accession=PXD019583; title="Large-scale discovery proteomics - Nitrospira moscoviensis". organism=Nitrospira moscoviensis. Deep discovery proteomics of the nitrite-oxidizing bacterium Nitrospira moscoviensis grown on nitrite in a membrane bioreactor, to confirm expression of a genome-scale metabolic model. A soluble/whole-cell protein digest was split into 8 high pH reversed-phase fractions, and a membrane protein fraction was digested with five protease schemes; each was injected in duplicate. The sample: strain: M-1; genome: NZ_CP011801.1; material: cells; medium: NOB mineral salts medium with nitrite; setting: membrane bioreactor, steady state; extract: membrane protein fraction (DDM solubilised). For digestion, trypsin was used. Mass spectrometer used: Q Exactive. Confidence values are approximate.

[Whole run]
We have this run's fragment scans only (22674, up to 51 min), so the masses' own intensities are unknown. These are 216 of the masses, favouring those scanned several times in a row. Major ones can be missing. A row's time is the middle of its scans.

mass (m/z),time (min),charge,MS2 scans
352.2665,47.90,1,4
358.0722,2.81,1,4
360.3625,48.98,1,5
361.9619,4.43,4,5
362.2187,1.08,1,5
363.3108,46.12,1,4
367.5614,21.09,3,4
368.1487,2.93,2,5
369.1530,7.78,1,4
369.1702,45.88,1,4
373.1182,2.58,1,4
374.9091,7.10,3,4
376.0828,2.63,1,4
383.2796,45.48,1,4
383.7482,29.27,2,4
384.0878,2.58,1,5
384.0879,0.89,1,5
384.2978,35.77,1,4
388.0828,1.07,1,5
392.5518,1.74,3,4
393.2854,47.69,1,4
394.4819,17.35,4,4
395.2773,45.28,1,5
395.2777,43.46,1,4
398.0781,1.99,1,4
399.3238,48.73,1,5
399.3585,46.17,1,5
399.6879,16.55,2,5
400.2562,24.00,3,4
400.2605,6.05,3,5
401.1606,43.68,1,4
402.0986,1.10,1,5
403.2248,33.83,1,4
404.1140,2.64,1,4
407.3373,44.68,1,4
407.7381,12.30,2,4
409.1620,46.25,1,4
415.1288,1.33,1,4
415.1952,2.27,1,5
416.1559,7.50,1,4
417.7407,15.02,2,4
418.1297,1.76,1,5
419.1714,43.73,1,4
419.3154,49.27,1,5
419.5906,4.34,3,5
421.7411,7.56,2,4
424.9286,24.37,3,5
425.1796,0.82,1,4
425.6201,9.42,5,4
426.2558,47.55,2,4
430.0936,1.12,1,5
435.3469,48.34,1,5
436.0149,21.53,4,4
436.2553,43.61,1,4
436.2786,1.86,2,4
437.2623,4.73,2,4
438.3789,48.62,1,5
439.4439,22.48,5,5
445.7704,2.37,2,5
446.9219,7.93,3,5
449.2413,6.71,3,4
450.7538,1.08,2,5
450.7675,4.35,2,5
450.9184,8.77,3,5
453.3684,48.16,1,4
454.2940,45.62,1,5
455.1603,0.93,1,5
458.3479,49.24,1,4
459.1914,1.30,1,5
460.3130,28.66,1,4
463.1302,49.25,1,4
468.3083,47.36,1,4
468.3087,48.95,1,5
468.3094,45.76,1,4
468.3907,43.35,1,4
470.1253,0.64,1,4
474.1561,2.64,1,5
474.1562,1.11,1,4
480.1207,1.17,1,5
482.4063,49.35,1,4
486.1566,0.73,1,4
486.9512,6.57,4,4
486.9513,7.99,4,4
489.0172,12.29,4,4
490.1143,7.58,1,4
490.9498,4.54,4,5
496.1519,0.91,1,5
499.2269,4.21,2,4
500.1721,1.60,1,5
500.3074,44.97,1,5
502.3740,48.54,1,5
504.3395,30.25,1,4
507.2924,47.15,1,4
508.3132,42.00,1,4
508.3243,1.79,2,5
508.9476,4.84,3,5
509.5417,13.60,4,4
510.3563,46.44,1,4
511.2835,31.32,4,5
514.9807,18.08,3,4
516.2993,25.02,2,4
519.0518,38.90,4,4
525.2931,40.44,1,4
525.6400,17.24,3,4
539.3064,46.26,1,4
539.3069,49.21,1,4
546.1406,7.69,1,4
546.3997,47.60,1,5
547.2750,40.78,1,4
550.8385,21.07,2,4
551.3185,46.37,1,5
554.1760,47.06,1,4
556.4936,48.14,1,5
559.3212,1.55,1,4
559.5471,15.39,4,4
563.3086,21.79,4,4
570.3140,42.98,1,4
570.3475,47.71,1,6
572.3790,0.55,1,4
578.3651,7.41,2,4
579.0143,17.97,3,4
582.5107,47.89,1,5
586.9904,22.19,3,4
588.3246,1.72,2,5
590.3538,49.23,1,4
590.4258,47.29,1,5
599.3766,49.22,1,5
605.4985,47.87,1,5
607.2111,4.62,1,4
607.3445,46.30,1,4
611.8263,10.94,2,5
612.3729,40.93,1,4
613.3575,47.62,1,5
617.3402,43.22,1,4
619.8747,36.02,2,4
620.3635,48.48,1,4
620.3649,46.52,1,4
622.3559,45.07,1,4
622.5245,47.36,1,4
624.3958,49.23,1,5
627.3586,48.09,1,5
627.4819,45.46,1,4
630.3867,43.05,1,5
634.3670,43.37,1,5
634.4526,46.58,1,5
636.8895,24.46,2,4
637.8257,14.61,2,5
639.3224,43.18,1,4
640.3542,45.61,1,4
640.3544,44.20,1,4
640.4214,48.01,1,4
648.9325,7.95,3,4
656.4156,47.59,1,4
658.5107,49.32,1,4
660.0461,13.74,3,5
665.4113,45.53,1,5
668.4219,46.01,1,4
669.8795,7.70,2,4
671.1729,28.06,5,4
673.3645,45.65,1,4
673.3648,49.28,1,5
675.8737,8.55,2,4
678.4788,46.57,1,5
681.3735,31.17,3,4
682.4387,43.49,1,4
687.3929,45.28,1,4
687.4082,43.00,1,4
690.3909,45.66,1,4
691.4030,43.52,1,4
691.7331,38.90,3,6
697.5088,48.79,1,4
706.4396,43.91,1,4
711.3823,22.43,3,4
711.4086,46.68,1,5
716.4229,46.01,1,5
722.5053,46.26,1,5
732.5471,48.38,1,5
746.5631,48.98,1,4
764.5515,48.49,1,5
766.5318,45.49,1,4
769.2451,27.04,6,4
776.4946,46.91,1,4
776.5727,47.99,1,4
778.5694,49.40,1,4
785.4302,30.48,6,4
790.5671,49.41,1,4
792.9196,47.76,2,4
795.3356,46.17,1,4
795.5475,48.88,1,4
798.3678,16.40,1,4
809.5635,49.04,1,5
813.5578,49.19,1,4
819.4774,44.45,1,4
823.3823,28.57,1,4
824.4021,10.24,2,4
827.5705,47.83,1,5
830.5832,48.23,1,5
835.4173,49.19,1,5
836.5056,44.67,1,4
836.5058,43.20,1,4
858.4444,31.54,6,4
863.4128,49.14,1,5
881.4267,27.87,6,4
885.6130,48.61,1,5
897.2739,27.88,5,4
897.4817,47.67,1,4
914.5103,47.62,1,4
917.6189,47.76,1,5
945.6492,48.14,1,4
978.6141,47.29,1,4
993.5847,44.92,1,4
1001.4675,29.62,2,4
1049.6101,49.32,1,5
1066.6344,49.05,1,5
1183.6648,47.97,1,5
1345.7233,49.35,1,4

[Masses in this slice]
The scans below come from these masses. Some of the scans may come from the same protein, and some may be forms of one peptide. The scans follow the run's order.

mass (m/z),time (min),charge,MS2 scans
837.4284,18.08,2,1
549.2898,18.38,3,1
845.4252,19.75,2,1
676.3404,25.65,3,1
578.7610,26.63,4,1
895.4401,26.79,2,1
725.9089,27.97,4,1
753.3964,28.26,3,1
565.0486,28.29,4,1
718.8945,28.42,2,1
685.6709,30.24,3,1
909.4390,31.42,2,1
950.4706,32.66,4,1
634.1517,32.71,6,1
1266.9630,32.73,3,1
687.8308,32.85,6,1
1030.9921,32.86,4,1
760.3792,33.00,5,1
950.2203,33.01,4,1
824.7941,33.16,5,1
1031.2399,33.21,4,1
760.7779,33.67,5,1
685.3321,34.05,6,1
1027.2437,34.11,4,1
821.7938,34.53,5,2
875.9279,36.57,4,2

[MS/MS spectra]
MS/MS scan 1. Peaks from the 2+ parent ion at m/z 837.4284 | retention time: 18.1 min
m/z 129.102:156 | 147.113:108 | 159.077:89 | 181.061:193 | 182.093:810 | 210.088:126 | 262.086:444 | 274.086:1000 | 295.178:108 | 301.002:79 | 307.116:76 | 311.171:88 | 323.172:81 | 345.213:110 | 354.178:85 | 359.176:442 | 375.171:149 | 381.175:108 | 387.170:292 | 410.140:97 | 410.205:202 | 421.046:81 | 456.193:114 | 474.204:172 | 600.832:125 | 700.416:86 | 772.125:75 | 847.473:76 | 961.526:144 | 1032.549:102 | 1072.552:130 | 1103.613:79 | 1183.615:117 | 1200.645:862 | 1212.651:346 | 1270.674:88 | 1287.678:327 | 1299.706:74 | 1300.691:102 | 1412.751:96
ID: (+27.99)-NMLSPAANFQARPTK
Match confidence: highly likely, 85%
Lower-ranked matches: another sequence or form, less likely, 15%
From: Alginate export domain-containing protein (NITMOv2_4425, A0A0K2GIM6)
Interpreted peaks: 274.09 [b2]; 1200.65 [y11]; 359.18 [a3]; 1287.68 [y12]; 387.17 [b3]; 474.20 [b4]; 129.10 [y1-H2O]; 961.53 [y8]; 600.83 [y11(2+)]; 1183.62 [y11-NH3]; 456.19 [b4-H2O]; 345.21 [y3]; 147.11 [y1]; 1032.55 [y9]; 1270.67 [y12-NH3]; 700.42 [y6]; 354.18 [int PAAN]; 1103.61 [y10]; 847.47 [y7]

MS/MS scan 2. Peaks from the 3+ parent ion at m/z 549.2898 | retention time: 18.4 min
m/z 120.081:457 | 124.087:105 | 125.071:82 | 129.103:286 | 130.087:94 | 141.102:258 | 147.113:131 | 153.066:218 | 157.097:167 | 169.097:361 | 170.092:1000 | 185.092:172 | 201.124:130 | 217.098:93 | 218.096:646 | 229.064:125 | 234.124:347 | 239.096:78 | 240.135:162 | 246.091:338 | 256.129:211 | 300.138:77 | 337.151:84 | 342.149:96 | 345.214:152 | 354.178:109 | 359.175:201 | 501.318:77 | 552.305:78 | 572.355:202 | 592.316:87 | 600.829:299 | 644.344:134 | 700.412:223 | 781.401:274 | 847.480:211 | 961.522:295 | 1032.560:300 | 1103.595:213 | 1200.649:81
Against scan 1, this peptide measures about 27.99 Da lighter. Shared peaks include that scan's y3, y6, y7, y8, y9, y10, y11 and y11(2+). Shifted by that mass: scan 1's b2 to 246.09, b3 to 359.18.
ID: NMLSPAANFQARPTK
Match confidence: almost certain, 99%
Lower-ranked matches: -
From: Alginate export domain-containing protein (NITMOv2_4425, A0A0K2GIM6)
Interpreted peaks: 218.10 [a2]; 120.08 [imm(F)]; 169.10 [int PA]; 246.09 [b2]; 1032.56 [y9]; 600.83 [y11(2+)]; 961.52 [y8]; 129.10 [y1-H2O]; 141.10 [int PA-CO]; 700.41 [y6]; 1103.60 [y10]; 256.13 [int SPA]; 847.48 [y7]; 572.36 [y5]; 359.18 [b3]; 185.09 [int SP]; 157.10 [int SP-CO]; 240.14 [int PAA]; 345.21 [y3]; 644.34 [y12(2+)]; 147.11 [y1]; 201.12 [int LS]; 229.06 [b2-NH3]; 354.18 [int PAAN]; 342.15 [b3-NH3]; 130.09 [y1-NH3]; 592.32 [y11-NH3(2+)]; 1200.65 [y11]; 552.31 [y10(2+)]; 501.32 [y4]

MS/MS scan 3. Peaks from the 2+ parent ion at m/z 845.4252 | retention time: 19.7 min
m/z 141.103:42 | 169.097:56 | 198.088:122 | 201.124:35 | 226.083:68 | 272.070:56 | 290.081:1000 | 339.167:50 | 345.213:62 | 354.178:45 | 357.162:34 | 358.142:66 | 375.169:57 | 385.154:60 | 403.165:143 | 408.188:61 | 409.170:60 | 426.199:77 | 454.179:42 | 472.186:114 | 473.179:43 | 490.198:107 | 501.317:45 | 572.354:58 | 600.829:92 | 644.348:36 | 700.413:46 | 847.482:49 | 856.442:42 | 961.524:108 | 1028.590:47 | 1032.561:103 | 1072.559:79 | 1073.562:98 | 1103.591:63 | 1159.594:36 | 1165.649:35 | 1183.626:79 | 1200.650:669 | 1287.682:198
Compared with scan 1, the neutral mass is about 15.99 Da heavier. Shared peaks include that scan's y6, y7, y8, y9, y10, y11, y11(2+) and y12. Moved by the same mass: that scan's b2 to 290.08, b3 to 403.17, b4 to 490.20.
ID: (+27.99)-NM(+15.99)LSPAANFQARPTK
Match confidence: highly likely, 85%
Lower-ranked matches: another sequence or form, less likely, 15%
From: Alginate export domain-containing protein (NITMOv2_4425, A0A0K2GIM6)
Interpreted peaks: 290.08 [b2]; 1200.65 [y11]; 1287.68 [y12]; 403.17 [b3]; 472.19 [b4-H2O]; 961.52 [y8]; 490.20 [b4]; 1032.56 [y9]; 600.83 [y11(2+)]; 1183.63 [y11-NH3]; 426.20 [b4-CH4SO]; 226.08 [b2-CH4SO]; 1103.59 [y10]; 345.21 [y3]; 385.15 [b3-H2O]; 572.35 [y5]; 375.17 [a3]; 169.10 [int PA]; 272.07 [b2-H2O]; 339.17 [b3-CH4SO]; 847.48 [y7]; 700.41 [y6]; 354.18 [int PAAN]; 501.32 [y4]; 141.10 [int PA-CO]; 644.35 [y12(2+)]; 201.12 [int LS]

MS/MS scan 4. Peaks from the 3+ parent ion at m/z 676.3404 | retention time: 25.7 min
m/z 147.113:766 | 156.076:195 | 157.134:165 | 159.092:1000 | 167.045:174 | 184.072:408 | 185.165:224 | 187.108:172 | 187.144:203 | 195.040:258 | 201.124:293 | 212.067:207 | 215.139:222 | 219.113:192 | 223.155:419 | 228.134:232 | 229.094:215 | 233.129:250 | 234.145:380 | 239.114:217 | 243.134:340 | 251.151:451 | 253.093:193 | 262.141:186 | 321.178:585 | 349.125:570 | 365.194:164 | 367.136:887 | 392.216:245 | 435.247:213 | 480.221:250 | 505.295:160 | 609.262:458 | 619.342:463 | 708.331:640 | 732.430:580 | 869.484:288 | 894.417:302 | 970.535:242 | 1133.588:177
ID: NDHIEVWYTHLNLASSK
Match confidence: almost certain, 99%
Lower-ranked matches: -
From: Alginate export domain-containing protein (NITMOv2_4425, A0A0K2GIM6)
Interpreted peaks: 159.09 [imm(W)]; 367.14 [b3]; 147.11 [y1]; 708.33 [b6]; 321.18 [y3]; 732.43 [y7]; 349.13 [b3-H2O]; 619.34 [y6]; 609.26 [b5]; 251.15 [int HI]; 223.16 [int HI-CO]; 184.07 [b3(2+)]; 234.15 [y2]; 243.13 [int IE]; 894.42 [b7]; 869.48 [y8]; 480.22 [b4]; 392.22 [y4]; 970.54 [y9]; 228.13 [int LN]; 215.14 [int IE-CO]; 239.11 [int TH]; 435.25 [y8(2+)]; 212.07 [b2-H2O]; 253.09 [int DH]; 1133.59 [y10]; 365.19 [int HLN]; 505.30 [y5]

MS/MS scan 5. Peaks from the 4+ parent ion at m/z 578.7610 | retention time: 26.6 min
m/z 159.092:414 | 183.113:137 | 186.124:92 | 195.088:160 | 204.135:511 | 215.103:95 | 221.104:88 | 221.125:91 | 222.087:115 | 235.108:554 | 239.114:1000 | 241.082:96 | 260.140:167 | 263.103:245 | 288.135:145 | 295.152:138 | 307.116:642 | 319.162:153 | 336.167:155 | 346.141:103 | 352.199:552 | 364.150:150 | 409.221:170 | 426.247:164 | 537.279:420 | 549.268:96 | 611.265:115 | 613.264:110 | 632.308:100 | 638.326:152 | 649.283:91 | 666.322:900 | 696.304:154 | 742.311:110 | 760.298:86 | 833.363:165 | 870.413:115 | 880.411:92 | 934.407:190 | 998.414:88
ID: THIGQEVDFTWTHM(+15.99)FM(+15.99)DGK
Match confidence: almost certain, 99%
Lower-ranked matches: -
From: Alginate export domain-containing protein (NITMOv2_4425, A0A0K2GIM6)
Interpreted peaks: 239.11 [b2]; 666.32 [b6]; 235.11 [int DF-CO]; 352.20 [b3]; 204.14 [y2]; 537.28 [b5]; 159.09 [imm(W)]; 263.10 [int DF]; 934.41 [y8-CH4SO]; 409.22 [b4]; 260.14 [b5-H2O(2+)]; 833.36 [y7-CH4SO]; 696.30 [y6-CH4SO]; 319.16 [y3]; 638.33 [a6]; 364.15 [int DFT]; 288.14 [int TW]; 613.26 [y5]; 346.14 [int DFT-H2O]; 549.27 [y5-CH4SO]; 215.10 [int VD]; 186.12 [y2-H2O]; 880.41 [b8]; 221.10 [b2-H2O]; 998.41 [y8]; 760.30 [y6]

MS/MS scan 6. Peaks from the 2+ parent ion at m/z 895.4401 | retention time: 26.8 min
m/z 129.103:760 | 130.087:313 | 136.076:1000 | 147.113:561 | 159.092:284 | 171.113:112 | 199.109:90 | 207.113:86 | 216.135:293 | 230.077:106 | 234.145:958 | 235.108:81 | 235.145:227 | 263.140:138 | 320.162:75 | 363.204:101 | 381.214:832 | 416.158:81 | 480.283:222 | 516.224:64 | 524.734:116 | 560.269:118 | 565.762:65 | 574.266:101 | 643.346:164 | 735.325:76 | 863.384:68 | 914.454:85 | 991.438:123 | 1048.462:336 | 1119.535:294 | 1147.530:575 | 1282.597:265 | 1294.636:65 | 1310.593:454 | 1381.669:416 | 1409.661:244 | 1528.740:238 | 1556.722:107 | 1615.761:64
ID: DNWYRGAQGVYVFSK
Match confidence: almost certain, 99%
Lower-ranked matches: -
From: Alginate export domain-containing protein (NITMOv2_4425, A0A0K2GIM6)
Interpreted peaks: 136.08 [imm(Y)]; 234.15 [y2]; 381.21 [y3]; 129.10 [y1-H2O]; 1147.53 [b10]; 147.11 [y1]; 1310.59 [b11]; 1381.67 [a12]; 1048.46 [b9]; 130.09 [y1-NH3]; 1119.54 [a10]; 216.14 [y2-H2O]; 159.09 [imm(W)]; 1282.60 [a11]; 1409.66 [b12]; 1528.74 [a13]; 235.15 [int VY-CO]; 480.28 [y4]; 643.35 [y5]; 263.14 [int VY]; 991.44 [b8]; 524.73 [b9(2+)]; 1556.72 [b13]; 230.08 [b2]; 574.27 [b10(2+)]; 363.20 [y3-H2O]; 207.11 [int FS-CO]; 416.16 [b3]; 235.11 [int FS]; 735.33 [b5]; 320.16 [int GVY]; 863.38 [b7]; 516.22 [b9-NH3(2+)]

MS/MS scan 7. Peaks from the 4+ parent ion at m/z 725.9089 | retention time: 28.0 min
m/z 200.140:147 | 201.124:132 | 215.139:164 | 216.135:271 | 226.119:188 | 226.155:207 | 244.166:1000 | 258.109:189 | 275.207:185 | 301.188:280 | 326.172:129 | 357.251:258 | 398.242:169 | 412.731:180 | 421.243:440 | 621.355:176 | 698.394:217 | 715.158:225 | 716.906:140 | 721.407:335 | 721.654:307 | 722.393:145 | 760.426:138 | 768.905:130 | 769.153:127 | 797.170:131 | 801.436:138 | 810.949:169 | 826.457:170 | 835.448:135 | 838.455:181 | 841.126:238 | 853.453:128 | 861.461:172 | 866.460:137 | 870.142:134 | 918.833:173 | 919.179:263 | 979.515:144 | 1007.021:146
ID: no reliable match

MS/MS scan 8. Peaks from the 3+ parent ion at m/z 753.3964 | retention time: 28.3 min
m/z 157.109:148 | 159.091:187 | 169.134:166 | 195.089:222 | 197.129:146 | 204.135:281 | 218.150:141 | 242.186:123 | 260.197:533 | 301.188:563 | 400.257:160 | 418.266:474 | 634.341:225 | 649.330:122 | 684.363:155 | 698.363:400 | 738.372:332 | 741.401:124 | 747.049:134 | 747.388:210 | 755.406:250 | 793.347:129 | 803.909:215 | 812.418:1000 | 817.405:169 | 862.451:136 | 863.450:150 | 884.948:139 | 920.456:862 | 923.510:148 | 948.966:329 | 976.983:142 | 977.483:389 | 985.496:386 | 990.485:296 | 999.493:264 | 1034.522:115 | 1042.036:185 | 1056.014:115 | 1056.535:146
ID: RYWGIERSTFVIDTDGTLK isolated at M+1
Match confidence: highly likely, 90%
Lower-ranked matches: -
From: thioredoxin-dependent peroxiredoxin (bcp, A0A0K2GAH9)
Interpreted peaks: 812.42 [b13(2+)]; 920.46 [b15(2+)]; 260.20 [y2]; 418.27 [y4]; 698.36 [b11(2+)]; 948.97 [b16(2+)]; 990.49 [b17-H2O(2+)]; 999.49 [b17(2+)]; 634.34 [y6]; 803.91 [b13-NH3(2+)]; 747.39 [precursor-NH3(3+)]; 159.09 [imm(W)]; 1042.04 [y18-H2O(2+)]; 400.26 [y4-H2O]; 863.45 [y8 isotope]; 862.45 [y8]; 747.05 [precursor-H2O(3+)]; 242.19 [y2-H2O]

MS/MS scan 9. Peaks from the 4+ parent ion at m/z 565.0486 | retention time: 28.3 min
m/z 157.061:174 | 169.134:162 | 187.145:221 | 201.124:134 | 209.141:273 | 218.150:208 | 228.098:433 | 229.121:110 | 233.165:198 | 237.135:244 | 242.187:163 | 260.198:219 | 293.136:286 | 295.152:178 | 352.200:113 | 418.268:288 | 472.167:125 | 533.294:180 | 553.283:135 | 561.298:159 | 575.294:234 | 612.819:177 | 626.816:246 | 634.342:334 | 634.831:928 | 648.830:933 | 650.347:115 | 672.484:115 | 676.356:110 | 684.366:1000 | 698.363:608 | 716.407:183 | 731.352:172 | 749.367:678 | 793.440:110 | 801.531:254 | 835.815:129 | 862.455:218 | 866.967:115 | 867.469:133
ID: RYWGIERSTFVIDTDGTLK
Match confidence: almost certain, 98%
Lower-ranked matches: -
From: thioredoxin-dependent peroxiredoxin (bcp, A0A0K2GAH9)
Interpreted peaks: 648.83 [b10(2+)]; 749.37 [y7]; 698.36 [b11(2+)]; 634.34 [y6]; 418.27 [y4]; 575.29 [b9(2+)]; 260.20 [y2]; 862.46 [y8]; 533.29 [y5]; 731.35 [y7-H2O]; 242.19 [y2-H2O]; 201.12 [y4-NH3(2+)]; 676.36 [b5]

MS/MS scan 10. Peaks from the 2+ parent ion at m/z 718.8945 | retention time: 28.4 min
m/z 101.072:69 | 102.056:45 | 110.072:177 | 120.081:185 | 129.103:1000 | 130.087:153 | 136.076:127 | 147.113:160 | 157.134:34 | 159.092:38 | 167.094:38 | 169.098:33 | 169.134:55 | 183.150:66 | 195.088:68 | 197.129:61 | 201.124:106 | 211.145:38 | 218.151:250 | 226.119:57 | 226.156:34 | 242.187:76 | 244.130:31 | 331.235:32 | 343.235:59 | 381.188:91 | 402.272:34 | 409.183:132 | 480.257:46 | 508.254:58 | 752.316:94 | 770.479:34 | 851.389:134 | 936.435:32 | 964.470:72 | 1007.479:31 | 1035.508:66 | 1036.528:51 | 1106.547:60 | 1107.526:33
ID: VDGHVDEVLAALKA
Match confidence: almost certain, 99%
Lower-ranked matches: -
From: thioredoxin-dependent peroxiredoxin (bcp, A0A0K2GAH9)
Interpreted peaks: 218.15 [y2]; 110.07 [imm(H)]; 851.39 [b8]; 409.18 [b4]; 201.12 [y2-NH3]; 752.32 [b7]; 381.19 [a4]; 964.47 [b9]; 1035.51 [b10]; 1106.55 [b11]; 343.24 [y7(2+)]; 508.25 [b5]; 480.26 [a5]; 102.06 [imm(E)]; 402.27 [y4]; 331.24 [y3]; 244.13 [a3]

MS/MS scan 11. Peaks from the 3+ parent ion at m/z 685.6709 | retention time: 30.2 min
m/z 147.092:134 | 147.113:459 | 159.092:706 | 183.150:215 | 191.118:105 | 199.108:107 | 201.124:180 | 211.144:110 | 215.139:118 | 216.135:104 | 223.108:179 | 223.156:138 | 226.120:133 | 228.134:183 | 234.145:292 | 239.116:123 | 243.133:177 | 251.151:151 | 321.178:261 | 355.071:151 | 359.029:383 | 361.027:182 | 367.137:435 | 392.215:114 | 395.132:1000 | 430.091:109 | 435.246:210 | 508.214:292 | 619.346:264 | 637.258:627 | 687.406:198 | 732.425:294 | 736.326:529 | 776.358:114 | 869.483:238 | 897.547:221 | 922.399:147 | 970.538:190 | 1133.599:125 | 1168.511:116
Against scan 4, this peptide measures about 27.99 Da heavier. Recurring here: that scan's y3, y4, y6, y7, y8, y8(2+), y9 and y10. Shifted by that mass: scan 4's b3 to 395.13, b4 to 508.21, b5 to 637.26, b6 to 736.33, b7 to 922.40.
ID: (+27.99)-NDHIEVWYTHLNLASSK
Match confidence: highly likely, 85%
Lower-ranked matches: another sequence or form, less likely, 15%
From: Alginate export domain-containing protein (NITMOv2_4425, A0A0K2GIM6)
Interpreted peaks: 395.13 [b3]; 159.09 [imm(W)]; 637.26 [b5]; 736.33 [b6]; 147.11 [y1]; 367.14 [a3]; 732.43 [y7]; 508.21 [b4]; 234.15 [y2]; 619.35 [y6]; 321.18 [y3]; 869.48 [y8]; 435.25 [y8(2+)]; 970.54 [y9]; 228.13 [int LN]; 243.13 [int IE]; 251.15 [int HI]; 922.40 [b7]; 223.16 [int HI-CO]; 1133.60 [y10]; 239.12 [int TH]; 215.14 [int IE-CO]; 1168.51 [b9-H2O]; 392.22 [y4]; 216.14 [y2-H2O]

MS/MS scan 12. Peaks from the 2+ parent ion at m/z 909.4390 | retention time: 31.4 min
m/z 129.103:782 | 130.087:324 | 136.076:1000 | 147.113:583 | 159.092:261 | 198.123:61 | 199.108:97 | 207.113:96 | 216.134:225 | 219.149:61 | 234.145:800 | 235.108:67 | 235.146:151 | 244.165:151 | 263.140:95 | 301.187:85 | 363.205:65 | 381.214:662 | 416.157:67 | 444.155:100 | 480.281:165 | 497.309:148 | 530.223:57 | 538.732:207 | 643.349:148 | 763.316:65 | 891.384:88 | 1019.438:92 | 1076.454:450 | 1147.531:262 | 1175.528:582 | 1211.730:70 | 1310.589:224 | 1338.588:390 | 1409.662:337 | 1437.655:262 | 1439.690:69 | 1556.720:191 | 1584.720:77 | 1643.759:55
Compared with scan 6, this peptide measures about 28.00 Da heavier. Shared peaks include scan 6's y1, y2, y3, y4 and y5. Moved by the same mass: that scan's b3 to 444.16, b5 to 763.32, b7 to 891.38, b8 to 1019.44, b9 to 1076.45.
ID: (+27.99)-DNWYRGAQGVYVFSK
Match confidence: about even, 50%
Lower-ranked matches: another sequence or form, about even, 50%
From: Alginate export domain-containing protein (NITMOv2_4425, A0A0K2GIM6), if the peptide is right
Interpreted peaks: 136.08 [imm(Y)]; 234.15 [y2]; 129.10 [y1-H2O]; 381.21 [y3]; 147.11 [y1]; 1175.53 [b10]; 1076.45 [b9]; 1338.59 [b11]; 1409.66 [a12]; 130.09 [y1-NH3]; 1437.66 [b12]; 1147.53 [a10]; 159.09 [imm(W)]; 216.13 [y2-H2O]; 1310.59 [a11]; 538.73 [b9(2+)]; 1556.72 [a13]; 480.28 [y4]; 235.15 [int VY-CO]; 643.35 [y5]; 444.16 [b3]; 207.11 [int FS-CO]; 263.14 [int VY]; 1019.44 [b8]; 891.38 [b7]; 1584.72 [b13]; 416.16 [a3]; 235.11 [int FS]; 363.21 [y3-H2O]; 763.32 [b5]; 530.22 [b9-NH3(2+)]

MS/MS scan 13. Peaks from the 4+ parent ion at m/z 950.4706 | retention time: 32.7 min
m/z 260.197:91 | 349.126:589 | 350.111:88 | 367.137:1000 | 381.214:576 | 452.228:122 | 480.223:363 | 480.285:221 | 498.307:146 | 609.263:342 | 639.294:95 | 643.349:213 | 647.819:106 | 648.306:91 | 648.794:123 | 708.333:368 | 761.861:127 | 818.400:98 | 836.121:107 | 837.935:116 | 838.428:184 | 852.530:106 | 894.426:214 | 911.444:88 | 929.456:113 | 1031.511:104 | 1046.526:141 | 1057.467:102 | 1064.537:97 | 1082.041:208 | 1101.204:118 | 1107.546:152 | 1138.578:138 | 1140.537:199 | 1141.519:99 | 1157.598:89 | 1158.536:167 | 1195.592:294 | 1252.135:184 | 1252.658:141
ID: NDHIEVWYTHLNLASSKDNWYRGAQGVYVFSK isolated at M+1
Match confidence: almost certain, 99%
Lower-ranked matches: -
From: Alginate export domain-containing protein (NITMOv2_4425, A0A0K2GIM6)
Interpreted peaks: 367.14 [b3]; 349.13 [b3-H2O]; 381.21 [y3]; 708.33 [b6]; 480.22 [b4]; 609.26 [b5]; 1195.59 [y21(2+)]; 480.29 [y4]; 894.43 [b7]; 643.35 [y5]; 1082.04 [y19(2+)]; 1252.14 [y22(2+)]; 1158.54 [b9]; 1046.53 [y18(2+)]; 1138.58 [y20(2+)]; 761.86 [b12(2+)]; 452.23 [a4]; 837.94 [y14(2+)]; 1057.47 [b8]; 818.40 [b13(2+)]; 639.29 [b10-H2O(2+)]; 648.31 [b10(2+)]; 350.11 [b3-NH3]

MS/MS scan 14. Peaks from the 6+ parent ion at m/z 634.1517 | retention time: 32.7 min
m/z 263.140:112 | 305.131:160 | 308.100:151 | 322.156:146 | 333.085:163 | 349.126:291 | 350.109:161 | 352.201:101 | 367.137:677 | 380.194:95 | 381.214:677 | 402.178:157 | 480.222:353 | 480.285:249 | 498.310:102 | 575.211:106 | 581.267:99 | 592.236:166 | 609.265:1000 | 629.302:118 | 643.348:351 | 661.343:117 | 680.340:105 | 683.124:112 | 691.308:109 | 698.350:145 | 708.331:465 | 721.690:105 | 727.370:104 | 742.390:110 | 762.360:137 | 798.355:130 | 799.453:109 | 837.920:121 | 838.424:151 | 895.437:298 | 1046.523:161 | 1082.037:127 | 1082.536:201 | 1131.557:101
ID: NDHIEVWYTHLNLASSKDNWYRGAQGVYVFSK isolated at M+2
Match confidence: more likely than not, 80%
Lower-ranked matches: NDHIEVWYTHLN(+0.98)LASSKDNWYRGAQGVYVFSK isolated at M+1, less likely, 10%
From: Alginate export domain-containing protein (NITMOv2_4425, A0A0K2GIM6)
Interpreted peaks, assuming the first: 609.27 [b5]; 367.14 [b3]; 381.21 [y3]; 708.33 [b6]; 480.22 [b4]; 643.35 [y5]; 895.44 [y15(2+)]; 349.13 [b3-H2O]; 480.29 [y4]; 1082.54 [y19(2+) isotope]; 592.24 [b5-NH3]; 1046.52 [y18(2+)]; 350.11 [b3-NH3]; 305.13 [b5(2+)]; 402.18 [int YTH]; 838.42 [y14(2+) isotope]; 1082.04 [y19(2+)]; 837.92 [y14(2+)]; 263.14 [int VY]; 691.31 [b6-NH3]; 680.34 [a6]; 721.69 [y19(3+)]; 352.20 [int THL]; 581.27 [a5]; 380.19 [int HIE]

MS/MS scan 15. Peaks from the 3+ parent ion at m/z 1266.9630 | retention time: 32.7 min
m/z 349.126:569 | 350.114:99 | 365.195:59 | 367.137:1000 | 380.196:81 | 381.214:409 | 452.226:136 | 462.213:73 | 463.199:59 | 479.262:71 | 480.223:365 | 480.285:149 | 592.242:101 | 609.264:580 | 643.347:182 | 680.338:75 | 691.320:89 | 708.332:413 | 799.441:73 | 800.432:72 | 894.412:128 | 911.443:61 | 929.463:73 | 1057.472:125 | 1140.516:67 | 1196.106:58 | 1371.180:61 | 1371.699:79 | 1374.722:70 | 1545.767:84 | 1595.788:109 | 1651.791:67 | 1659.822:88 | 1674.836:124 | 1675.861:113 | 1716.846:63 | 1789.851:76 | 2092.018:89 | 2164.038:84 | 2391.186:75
ID: NDHIEVWYTHLNLASSKDNWYRGAQGVYVFSK isolated at M+1
Match confidence: highly likely, 90%
Lower-ranked matches: -
From: Alginate export domain-containing protein (NITMOv2_4425, A0A0K2GIM6)
Interpreted peaks: 367.14 [b3]; 609.26 [b5]; 349.13 [b3-H2O]; 708.33 [b6]; 381.21 [y3]; 480.22 [b4]; 643.35 [y5]; 480.29 [y4]; 452.23 [a4]; 894.41 [b7]; 1057.47 [b8]; 1674.84 [y14]; 592.24 [b5-NH3]; 350.11 [b3-NH3]; 2092.02 [y18]; 1659.82 [b28(2+)]; 1545.77 [y26(2+)]; 380.20 [int HIE]; 1789.85 [y15]; 680.34 [a6]; 462.21 [b4-H2O]; 799.44 [y7]; 479.26 [int HIEV]; 1374.72 [y12]; 1140.52 [b9-H2O]; 1371.18 [y24(2+)]; 463.20 [b4-NH3]; 365.20 [int HLN]

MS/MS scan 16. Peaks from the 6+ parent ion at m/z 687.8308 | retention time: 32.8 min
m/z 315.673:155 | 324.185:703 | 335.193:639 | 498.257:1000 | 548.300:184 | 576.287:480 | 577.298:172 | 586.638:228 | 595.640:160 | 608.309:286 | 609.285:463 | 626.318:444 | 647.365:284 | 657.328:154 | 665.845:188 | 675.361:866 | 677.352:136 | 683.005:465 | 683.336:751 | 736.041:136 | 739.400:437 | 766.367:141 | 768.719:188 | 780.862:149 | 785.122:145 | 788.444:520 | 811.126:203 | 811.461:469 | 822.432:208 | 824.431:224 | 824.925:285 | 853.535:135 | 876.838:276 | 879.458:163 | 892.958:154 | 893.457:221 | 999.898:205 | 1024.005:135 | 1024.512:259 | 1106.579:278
ID: AGRQYVIFGNHSLFGHFDWANTGYSHDGVM(+15.99)LQYSTK isolated at M+2
Match confidence: more likely than not, 80%
Lower-ranked matches: another sequence or form, less likely, 20%
From: Alginate export domain-containing protein (NITMOv2_4425, A0A0K2GIM6), if the peptide is right
Interpreted peaks: 498.26 [y4]; 675.36 [b6]; 683.34 [b18(3+) isotope]; 335.19 [y3]; 788.44 [b7]; 576.29 [b5]; 683.01 [b18(3+)]; 609.29 [y5-NH3]; 626.32 [y5]; 739.40 [y6]; 608.31 [y5-H2O]; 647.37 [a6]; 1106.58 [b10]; 1024.51 [y9-H2O]; 824.43 [b15(2+)]; 893.46 [b16(2+) isotope]; 665.85 [b12(2+)]; 768.72 [b20(3+)]; 548.30 [a5]; 595.64 [b16(3+)]; 892.96 [b16(2+)]; 657.33 [b12-NH3(2+)]; 1024.01 [b18(2+)]

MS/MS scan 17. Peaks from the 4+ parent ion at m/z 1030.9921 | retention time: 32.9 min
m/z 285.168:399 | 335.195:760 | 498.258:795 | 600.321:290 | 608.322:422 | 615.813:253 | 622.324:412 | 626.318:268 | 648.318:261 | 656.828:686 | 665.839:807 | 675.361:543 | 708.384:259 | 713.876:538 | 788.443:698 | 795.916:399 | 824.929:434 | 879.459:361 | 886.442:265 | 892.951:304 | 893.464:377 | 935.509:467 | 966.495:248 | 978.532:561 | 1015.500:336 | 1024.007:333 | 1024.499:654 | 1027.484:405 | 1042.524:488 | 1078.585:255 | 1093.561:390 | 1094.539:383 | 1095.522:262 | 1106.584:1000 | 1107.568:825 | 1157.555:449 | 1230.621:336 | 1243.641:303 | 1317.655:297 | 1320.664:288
ID: AGRQYVIFGNHSLFGHFDWANTGYSHDGVM(+15.99)LQYSTK isolated at M+1
Match confidence: highly likely, 85%
Lower-ranked matches: another sequence or form, less likely, 15%
From: Alginate export domain-containing protein (NITMOv2_4425, A0A0K2GIM6)
Interpreted peaks: 1106.58 [b10]; 665.84 [b12(2+)]; 498.26 [y4]; 335.20 [y3]; 788.44 [b7]; 656.83 [b12-H2O(2+)]; 978.53 [y9-CH4SO]; 675.36 [b6]; 713.88 [b13-NH3(2+)]; 1042.52 [y9]; 935.51 [b8]; 1157.56 [y10]; 622.32 [b11(2+)]; 795.92 [b14(2+)]; 285.17 [b3]; 1093.56 [y10-CH4SO]; 1230.62 [y11-CH4SO]; 1015.50 [b18-NH3(2+)]; 1024.01 [b18(2+)]; 892.95 [b16(2+)]; 1243.64 [b11]; 1317.66 [y12-CH4SO]; 626.32 [y5]; 886.44 [y7]; 1078.59 [a10]; 966.50 [b17(2+)]

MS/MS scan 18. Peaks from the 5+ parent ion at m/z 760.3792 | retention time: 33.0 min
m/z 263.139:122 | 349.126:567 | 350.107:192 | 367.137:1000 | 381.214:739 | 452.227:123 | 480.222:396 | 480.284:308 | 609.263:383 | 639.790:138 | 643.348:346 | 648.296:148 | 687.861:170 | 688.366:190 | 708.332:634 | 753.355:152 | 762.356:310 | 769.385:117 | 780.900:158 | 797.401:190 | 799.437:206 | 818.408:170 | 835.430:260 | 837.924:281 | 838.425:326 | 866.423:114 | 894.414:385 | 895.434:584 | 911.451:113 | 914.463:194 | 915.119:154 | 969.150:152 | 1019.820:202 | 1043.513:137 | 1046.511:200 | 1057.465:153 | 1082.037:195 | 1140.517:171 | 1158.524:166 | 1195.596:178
Against scan 4, this peptide measures about 1770.86 Da heavier. The peaks in common include scan 4's b3, b4, b5, b6 and b7.
ID: NDHIEVWYTHLNLASSKDNWYRGAQGVYVFSK
Match confidence: almost certain, 99%
Lower-ranked matches: -
From: Alginate export domain-containing protein (NITMOv2_4425, A0A0K2GIM6)
Interpreted peaks: 367.14 [b3]; 381.21 [y3]; 708.33 [b6]; 895.43 [y15(2+)]; 349.13 [b3-H2O]; 480.22 [b4]; 894.41 [b7]; 609.26 [b5]; 643.35 [y5]; 838.43 [y14(2+) isotope]; 480.28 [y4]; 837.92 [y14(2+)]; 799.44 [y7]; 1046.51 [y18(2+)]; 1082.04 [y19(2+)]; 914.46 [y24(3+)]; 350.11 [b3-NH3]; 797.40 [y21(3+)]; 688.37 [y12(2+) isotope]; 1195.60 [y21(2+)]; 1140.52 [b9-H2O]; 687.86 [y12(2+)]; 818.41 [b13(2+)]; 1158.52 [b9]; 780.90 [y13(2+)]; 915.12 [b22(3+)]; 1057.47 [b8]; 753.36 [b12-NH3(2+)]; 648.30 [b10(2+)]; 639.79 [b10-NH3(2+)]; 452.23 [a4]; 263.14 [int VY]; 866.42 [a7]

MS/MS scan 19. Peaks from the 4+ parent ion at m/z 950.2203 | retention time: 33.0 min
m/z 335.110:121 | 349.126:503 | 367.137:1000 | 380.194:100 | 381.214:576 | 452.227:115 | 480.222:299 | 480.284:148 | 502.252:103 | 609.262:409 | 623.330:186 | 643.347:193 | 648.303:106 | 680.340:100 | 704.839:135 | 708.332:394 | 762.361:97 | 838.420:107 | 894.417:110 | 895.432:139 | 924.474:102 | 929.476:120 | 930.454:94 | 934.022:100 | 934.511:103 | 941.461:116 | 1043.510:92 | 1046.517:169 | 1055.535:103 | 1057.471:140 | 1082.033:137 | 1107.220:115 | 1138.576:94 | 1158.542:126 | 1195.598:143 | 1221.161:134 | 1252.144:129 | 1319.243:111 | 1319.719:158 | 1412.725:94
The same neutral mass as scan 18, in a different charge state and at about the same time. Recurring here: scan 18's b10(2+), y3, y4, y5, y15(2+), y18(2+), y19(2+) and y21(2+).
ID: NDHIEVWYTHLNLASSKDNWYRGAQGVYVFSK
Match confidence: almost certain, 99%
Lower-ranked matches: -
From: Alginate export domain-containing protein (NITMOv2_4425, A0A0K2GIM6)
Interpreted peaks: 367.14 [b3]; 381.21 [y3]; 349.13 [b3-H2O]; 609.26 [b5]; 708.33 [b6]; 480.22 [b4]; 643.35 [y5]; 1046.52 [y18(2+)]; 480.28 [y4]; 1195.60 [y21(2+)]; 1057.47 [b8]; 895.43 [y15(2+)]; 1082.03 [y19(2+)]; 704.84 [b11(2+)]; 1252.14 [y22(2+)]; 1158.54 [b9]; 452.23 [a4]; 894.42 [b7]; 648.30 [b10(2+)]; 680.34 [a6]; 380.19 [int HIE]; 1138.58 [y20(2+)]

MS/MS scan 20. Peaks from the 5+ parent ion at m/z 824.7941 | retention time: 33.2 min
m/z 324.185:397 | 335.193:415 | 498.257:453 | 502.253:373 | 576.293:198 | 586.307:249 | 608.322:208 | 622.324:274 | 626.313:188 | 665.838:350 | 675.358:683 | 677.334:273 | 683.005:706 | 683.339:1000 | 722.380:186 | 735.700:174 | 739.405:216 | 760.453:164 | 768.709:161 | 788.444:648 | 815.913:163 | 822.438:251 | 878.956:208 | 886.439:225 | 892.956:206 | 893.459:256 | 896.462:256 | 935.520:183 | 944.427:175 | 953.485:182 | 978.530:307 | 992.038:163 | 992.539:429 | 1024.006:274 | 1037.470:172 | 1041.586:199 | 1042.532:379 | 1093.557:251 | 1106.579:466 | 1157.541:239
ID: AGRQYVIFGNHSLFGHFDWANTGYSHDGVM(+15.99)LQYSTK
Match confidence: almost certain, 99%
Lower-ranked matches: -
From: Alginate export domain-containing protein (NITMOv2_4425, A0A0K2GIM6)
Interpreted peaks: 683.34 [b18(3+) isotope]; 683.01 [b18(3+)]; 675.36 [b6]; 788.44 [b7]; 1106.58 [b10]; 498.26 [y4]; 992.54 [b9]; 335.19 [y3]; 1042.53 [y9]; 665.84 [b12(2+)]; 978.53 [y9-CH4SO]; 622.32 [b11(2+)]; 1024.01 [b18(2+)]; 893.46 [b16(2+) isotope]; 1093.56 [y10-CH4SO]; 822.44 [y7-CH4SO]; 1157.54 [y10]; 886.44 [y7]; 739.41 [y6]; 892.96 [b16(2+)]; 576.29 [b5]; 626.31 [y5]; 722.38 [b13(2+)]; 935.52 [b8]; 944.43 [y17(2+)]; 1037.47 [y18(2+)]; 760.45 [a7]; 815.91 [b15-NH3(2+)]; 768.71 [b20(3+)]

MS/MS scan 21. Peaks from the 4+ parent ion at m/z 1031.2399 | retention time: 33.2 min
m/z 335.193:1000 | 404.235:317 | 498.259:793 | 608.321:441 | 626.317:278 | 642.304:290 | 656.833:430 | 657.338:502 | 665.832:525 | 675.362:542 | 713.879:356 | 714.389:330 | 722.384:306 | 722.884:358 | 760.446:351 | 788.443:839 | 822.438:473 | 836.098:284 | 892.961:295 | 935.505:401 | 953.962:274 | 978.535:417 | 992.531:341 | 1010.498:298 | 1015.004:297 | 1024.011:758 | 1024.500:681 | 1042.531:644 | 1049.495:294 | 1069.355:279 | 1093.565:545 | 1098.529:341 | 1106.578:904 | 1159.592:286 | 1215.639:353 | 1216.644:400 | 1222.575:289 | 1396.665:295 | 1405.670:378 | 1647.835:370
ID: AGRQYVIFGNHSLFGHFDWANTGYSHDGVM(+15.99)LQYSTK isolated at M+2
Match confidence: more likely than not, 80%
Lower-ranked matches: AGRQYVIFGNHSLFGHFDWAN(+0.98)TGYSHDGVM(+15.99)LQYSTK isolated at M+1, less likely, 5%
From: Alginate export domain-containing protein (NITMOv2_4425, A0A0K2GIM6)
Interpreted peaks, assuming the first: 335.19 [y3]; 1106.58 [b10]; 788.44 [b7]; 498.26 [y4]; 1024.01 [b18(2+)]; 1024.50 [y9-H2O]; 1042.53 [y9]; 675.36 [b6]; 665.83 [b12(2+)]; 657.34 [b6-H2O]; 822.44 [y7-CH4SO]; 656.83 [b12-H2O(2+)]; 978.54 [y9-CH4SO]; 935.51 [b8]; 1647.84 [b15]; 722.88 [b13(2+) isotope]; 713.88 [b13-NH3(2+)]; 760.45 [a7]; 992.53 [b9]; 722.38 [b13(2+)]; 1015.00 [b18-H2O(2+)]; 892.96 [b16(2+)]; 626.32 [y5]

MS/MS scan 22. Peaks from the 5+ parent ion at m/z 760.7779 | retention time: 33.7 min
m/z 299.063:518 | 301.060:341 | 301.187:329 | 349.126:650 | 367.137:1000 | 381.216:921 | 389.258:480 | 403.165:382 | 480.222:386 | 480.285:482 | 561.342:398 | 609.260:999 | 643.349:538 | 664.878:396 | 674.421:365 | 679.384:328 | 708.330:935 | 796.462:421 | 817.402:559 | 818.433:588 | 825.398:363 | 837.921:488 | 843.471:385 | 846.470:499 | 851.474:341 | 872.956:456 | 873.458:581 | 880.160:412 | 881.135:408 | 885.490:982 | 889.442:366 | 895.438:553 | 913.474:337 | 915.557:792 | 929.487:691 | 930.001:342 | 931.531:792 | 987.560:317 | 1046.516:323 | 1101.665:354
ID: NDHIEVWYTHLNLASSKDNWYRGAQGVYVFSK isolated at M+2
Match confidence: more likely than not, 75%
Lower-ranked matches: NDHIEVWYTHLN(+0.98)LASSKDNWYRGAQGVYVFSK isolated at M+1, less likely, 10%
From: Alginate export domain-containing protein (NITMOv2_4425, A0A0K2GIM6)
Interpreted peaks, assuming the first: 367.14 [b3]; 609.26 [b5]; 708.33 [b6]; 381.22 [y3]; 349.13 [b3-H2O]; 895.44 [y15(2+)]; 643.35 [y5]; 837.92 [y14(2+)]; 480.29 [y4]; 480.22 [b4]; 1046.52 [y18(2+)]

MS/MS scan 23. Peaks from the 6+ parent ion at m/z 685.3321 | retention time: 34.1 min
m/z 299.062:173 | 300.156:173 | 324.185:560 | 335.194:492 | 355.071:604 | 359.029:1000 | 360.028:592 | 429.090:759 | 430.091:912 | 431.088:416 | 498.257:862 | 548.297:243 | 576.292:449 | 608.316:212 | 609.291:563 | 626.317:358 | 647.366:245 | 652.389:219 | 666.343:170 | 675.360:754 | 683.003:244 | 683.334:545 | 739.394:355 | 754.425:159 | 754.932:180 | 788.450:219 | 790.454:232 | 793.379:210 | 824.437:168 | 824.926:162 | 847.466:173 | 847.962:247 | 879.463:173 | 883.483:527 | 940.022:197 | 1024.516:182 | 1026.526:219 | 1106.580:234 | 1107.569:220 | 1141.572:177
ID: AGRQYVIFGNHSLFGHFDWANTGYSHDGVMLQYSTK isolated at M+3
Match confidence: more likely than not, 80%
Lower-ranked matches: AGRQYVIFGN(+0.98)HSLFGHFDWANTGYSHDGVMLQYSTK isolated at M+2, less likely, 5%; another sequence or form, less likely, 15%
From: Alginate export domain-containing protein (NITMOv2_4425, A0A0K2GIM6)
Interpreted peaks, assuming the first: 498.26 [y4]; 675.36 [b6]; 609.29 [y5-NH3]; 683.33 [y12(2+)]; 335.19 [y3]; 576.29 [b5]; 626.32 [y5]; 739.39 [y6]; 647.37 [a6]; 683.00 [b18(3+)]; 548.30 [a5]; 1106.58 [b10]; 788.45 [b7]; 1026.53 [y9]; 608.32 [y5-H2O]; 793.38 [y14(2+)]; 1141.57 [y10]; 824.44 [b15(2+)]

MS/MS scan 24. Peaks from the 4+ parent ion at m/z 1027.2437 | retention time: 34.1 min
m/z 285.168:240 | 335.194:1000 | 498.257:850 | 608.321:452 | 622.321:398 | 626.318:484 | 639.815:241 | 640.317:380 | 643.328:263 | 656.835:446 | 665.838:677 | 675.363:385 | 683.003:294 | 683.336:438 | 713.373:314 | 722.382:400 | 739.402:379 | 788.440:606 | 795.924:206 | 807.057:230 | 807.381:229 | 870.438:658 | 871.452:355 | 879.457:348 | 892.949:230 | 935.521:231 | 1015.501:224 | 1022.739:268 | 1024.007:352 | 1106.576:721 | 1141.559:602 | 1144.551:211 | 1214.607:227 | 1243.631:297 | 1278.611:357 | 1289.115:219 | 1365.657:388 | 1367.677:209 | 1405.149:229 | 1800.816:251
ID: AGRQYVIFGNHSLFGHFDWANTGYSHDGVMLQYSTK isolated at M+2
Match confidence: highly likely, 90%
Lower-ranked matches: AGRQYVIFGNHSLFGHFDWAN(+0.98)TGYSHDGVMLQYSTK isolated at M+1, less likely, 5%
From: Alginate export domain-containing protein (NITMOv2_4425, A0A0K2GIM6)
Interpreted peaks, assuming the first: 335.19 [y3]; 498.26 [y4]; 1106.58 [b10]; 665.84 [b12(2+)]; 870.44 [y7]; 788.44 [b7]; 1141.56 [y10]; 626.32 [y5]; 656.84 [b12-H2O(2+)]; 683.34 [y12(2+)]; 722.38 [b13(2+)]; 622.32 [b11(2+)]; 1365.66 [y12]; 675.36 [b6]; 640.32 [y11(2+) isotope]; 739.40 [y6]; 1278.61 [y11]; 1024.01 [b18(2+)]; 713.37 [b13-H2O(2+)]; 1243.63 [b11]; 683.00 [b18(3+)]; 1800.82 [y16]; 639.82 [y11(2+)]; 285.17 [b3]; 935.52 [b8]; 892.95 [b16(2+)]; 1405.15 [b25-NH3(2+)]; 1015.50 [b18-NH3(2+)]; 795.92 [b14(2+)]

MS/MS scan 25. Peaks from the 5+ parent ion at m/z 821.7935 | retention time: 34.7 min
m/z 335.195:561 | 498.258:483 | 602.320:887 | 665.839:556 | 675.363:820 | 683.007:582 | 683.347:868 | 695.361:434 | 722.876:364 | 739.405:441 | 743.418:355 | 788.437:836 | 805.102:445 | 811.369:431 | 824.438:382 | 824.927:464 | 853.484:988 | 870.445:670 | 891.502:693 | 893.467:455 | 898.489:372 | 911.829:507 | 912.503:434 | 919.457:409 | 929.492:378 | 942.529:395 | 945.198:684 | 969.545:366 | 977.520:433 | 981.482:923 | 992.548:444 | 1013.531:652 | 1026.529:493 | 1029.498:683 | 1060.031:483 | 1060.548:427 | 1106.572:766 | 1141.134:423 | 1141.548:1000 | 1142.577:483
ID: AGRQYVIFGNHSLFGHFDWANTGYSHDGVMLQYSTK isolated at M+1
Match confidence: more likely than not, 75%
Lower-ranked matches: AGRQYVIFGNHSLFGHFDWAN(+0.98)TGYSHDGVMLQYSTK, less likely, 10%; AGRQYVIFGN(+0.98)HSLFGHFDWANTGYSHDGVMLQYSTK, less likely, 5%
From: Alginate export domain-containing protein (NITMOv2_4425, A0A0K2GIM6)
Interpreted peaks, assuming the first: 1141.55 [y10]; 683.35 [b18(3+) isotope]; 788.44 [b7]; 675.36 [b6]; 1106.57 [b10]; 1029.50 [y18(2+)]; 870.45 [y7]; 683.01 [b18(3+)]; 335.20 [y3]; 665.84 [b12(2+)]; 1026.53 [y9]; 498.26 [y4]; 992.55 [b9]; 739.41 [y6]; 824.44 [b15(2+)]

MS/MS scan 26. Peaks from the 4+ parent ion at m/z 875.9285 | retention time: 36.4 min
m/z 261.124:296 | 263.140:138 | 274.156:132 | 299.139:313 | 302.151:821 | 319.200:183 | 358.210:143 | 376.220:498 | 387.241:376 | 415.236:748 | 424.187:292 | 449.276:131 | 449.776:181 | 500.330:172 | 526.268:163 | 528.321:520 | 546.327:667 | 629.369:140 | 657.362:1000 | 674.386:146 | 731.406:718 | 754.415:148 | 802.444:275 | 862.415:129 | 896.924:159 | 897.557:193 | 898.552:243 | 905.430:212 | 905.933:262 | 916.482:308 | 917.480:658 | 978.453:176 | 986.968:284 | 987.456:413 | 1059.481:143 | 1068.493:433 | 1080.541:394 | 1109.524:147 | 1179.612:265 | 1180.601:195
ID: SVPGFLIEPYYVYYSNRYGSNDNAGQGLGTAK
Match confidence: highly likely, 90%
Lower-ranked matches: -
From: Alginate export domain-containing protein (NITMOv2_4425, A0A0K2GIM6)
Interpreted peaks: 657.36 [y7-NH3]; 302.15 [int PGF]; 415.24 [int PGFL]; 731.41 [y8]; 546.33 [y6]; 528.32 [int PGFLI]; 376.22 [y4]; 1068.49 [y20(2+)]; 916.48 [y10]; 261.12 [int PY]; 424.19 [int PYY]; 986.97 [y19(2+)]; 802.44 [y9]; 905.93 [y18(2+) isotope]; 905.43 [y18(2+)]; 319.20 [y3]; 978.45 [y19-NH3(2+)]; 896.92 [y18-NH3(2+)]; 1109.52 [y21-NH3(2+)]; 674.39 [y7]; 1059.48 [y20-H2O(2+)]; 358.21 [y4-H2O]; 263.14 [int YV]

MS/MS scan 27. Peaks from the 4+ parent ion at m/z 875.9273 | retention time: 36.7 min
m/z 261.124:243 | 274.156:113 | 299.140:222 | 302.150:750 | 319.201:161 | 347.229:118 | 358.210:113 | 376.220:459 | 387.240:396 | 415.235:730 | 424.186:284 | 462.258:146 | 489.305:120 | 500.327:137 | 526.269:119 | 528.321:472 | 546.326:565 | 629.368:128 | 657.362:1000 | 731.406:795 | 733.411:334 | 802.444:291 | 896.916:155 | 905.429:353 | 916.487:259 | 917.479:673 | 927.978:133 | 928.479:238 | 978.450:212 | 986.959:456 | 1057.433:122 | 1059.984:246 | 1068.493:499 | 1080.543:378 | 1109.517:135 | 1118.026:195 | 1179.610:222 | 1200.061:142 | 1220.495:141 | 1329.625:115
The same precursor as scan 26 and at about the same time. Shared peaks include scan 26's y4, y6, y8, y9, y10, y18(2+), y19(2+) and y20(2+).
ID: SVPGFLIEPYYVYYSNRYGSNDNAGQGLGTAK
Match confidence: highly likely, 90%
Lower-ranked matches: -
From: Alginate export domain-containing protein (NITMOv2_4425, A0A0K2GIM6)
Interpreted peaks: 657.36 [y7-NH3]; 731.41 [y8]; 302.15 [int PGF]; 415.24 [int PGFL]; 546.33 [y6]; 1068.49 [y20(2+)]; 528.32 [y6-H2O]; 376.22 [y4]; 986.96 [y19(2+)]; 905.43 [y18(2+)]; 802.44 [y9]; 424.19 [int PYY]; 916.49 [y10]; 1059.98 [y20-NH3(2+)]; 261.12 [int PY]; 978.45 [y19-NH3(2+)]; 1118.03 [y21(2+)]; 319.20 [y3]; 896.92 [y18-NH3(2+)]; 1109.52 [y21-NH3(2+)]; 489.31 [y5]; 1329.63 [y24(2+)]; 358.21 [y4-H2O]

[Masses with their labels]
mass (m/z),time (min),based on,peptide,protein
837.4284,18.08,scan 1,(+27.99)-NMLSPAANFQARPTK,Alginate export domain-containing protein (A0A0K2GIM6)
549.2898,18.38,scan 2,NMLSPAANFQARPTK,Alginate export domain-containing protein (A0A0K2GIM6)
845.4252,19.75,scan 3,(+27.99)-NM(+15.99)LSPAANFQARPTK,Alginate export domain-containing protein (A0A0K2GIM6)
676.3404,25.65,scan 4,NDHIEVWYTHLNLASSK,Alginate export domain-containing protein (A0A0K2GIM6)
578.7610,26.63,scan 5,THIGQEVDFTWTHM(+15.99)FM(+15.99)DGK,Alginate export domain-containing protein (A0A0K2GIM6)
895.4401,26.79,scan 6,DNWYRGAQGVYVFSK,Alginate export domain-containing protein (A0A0K2GIM6)
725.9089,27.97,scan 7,unassigned,-
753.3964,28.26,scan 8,RYWGIERSTFVIDTDGTLK isolated at M+1,bcp
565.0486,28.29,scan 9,RYWGIERSTFVIDTDGTLK,bcp
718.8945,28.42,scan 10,VDGHVDEVLAALKA,bcp
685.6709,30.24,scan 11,(+27.99)-NDHIEVWYTHLNLASSK,Alginate export domain-containing protein (A0A0K2GIM6)
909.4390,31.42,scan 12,(+27.99)-DNWYRGAQGVYVFSK (uncertain),"Alginate export domain-containing protein (A0A0K2GIM6), if the peptide is right"
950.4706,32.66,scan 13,NDHIEVWYTHLNLASSKDNWYRGAQGVYVFSK isolated at M+1,Alginate export domain-containing protein (A0A0K2GIM6)
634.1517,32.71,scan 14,NDHIEVWYTHLNLASSKDNWYRGAQGVYVFSK isolated at M+2 (uncertain),Alginate export domain-containing protein (A0A0K2GIM6)
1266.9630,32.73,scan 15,NDHIEVWYTHLNLASSKDNWYRGAQGVYVFSK isolated at M+1,Alginate export domain-containing protein (A0A0K2GIM6)
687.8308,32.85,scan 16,AGRQYVIFGNHSLFGHFDWANTGYSHDGVM(+15.99)LQYSTK isolated at M+2 (uncertain),"Alginate export domain-containing protein (A0A0K2GIM6), if the peptide is right"
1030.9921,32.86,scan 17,AGRQYVIFGNHSLFGHFDWANTGYSHDGVM(+15.99)LQYSTK isolated at M+1,Alginate export domain-containing protein (A0A0K2GIM6)
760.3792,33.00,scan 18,NDHIEVWYTHLNLASSKDNWYRGAQGVYVFSK,Alginate export domain-containing protein (A0A0K2GIM6)
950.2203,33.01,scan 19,NDHIEVWYTHLNLASSKDNWYRGAQGVYVFSK,Alginate export domain-containing protein (A0A0K2GIM6)
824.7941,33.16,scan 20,AGRQYVIFGNHSLFGHFDWANTGYSHDGVM(+15.99)LQYSTK,Alginate export domain-containing protein (A0A0K2GIM6)
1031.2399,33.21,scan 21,AGRQYVIFGNHSLFGHFDWANTGYSHDGVM(+15.99)LQYSTK isolated at M+2 (uncertain),Alginate export domain-containing protein (A0A0K2GIM6)
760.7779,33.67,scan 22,NDHIEVWYTHLNLASSKDNWYRGAQGVYVFSK isolated at M+2 (uncertain),Alginate export domain-containing protein (A0A0K2GIM6)
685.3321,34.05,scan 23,AGRQYVIFGNHSLFGHFDWANTGYSHDGVMLQYSTK isolated at M+3 (uncertain),Alginate export domain-containing protein (A0A0K2GIM6)
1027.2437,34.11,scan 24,AGRQYVIFGNHSLFGHFDWANTGYSHDGVMLQYSTK isolated at M+2,Alginate export domain-containing protein (A0A0K2GIM6)
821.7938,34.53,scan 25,AGRQYVIFGNHSLFGHFDWANTGYSHDGVMLQYSTK isolated at M+1 (uncertain),Alginate export domain-containing protein (A0A0K2GIM6)
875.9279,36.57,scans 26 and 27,SVPGFLIEPYYVYYSNRYGSNDNAGQGLGTAK,Alginate export domain-containing protein (A0A0K2GIM6)

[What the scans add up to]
- Scans 1, 2, 3, 4, 5, 6, 11, 13, 14, 15, 17, 18, 19, 20, 21, 22, 23, 24, 25, 26 and 27: 7 peptides of Alginate export domain-containing protein (NITMOv2_4425, A0A0K2GIM6). These scans cover residues 217-252, 306-337, 461-507 and 513-531 of its 568 residues. Scans 12 and 16 may belong here too.
- Scans 8, 9 and 10: 2 peptides of thioredoxin-dependent peroxiredoxin (bcp, A0A0K2GAH9). These scans cover residues 116-134 and 142-155 of its 155 residues.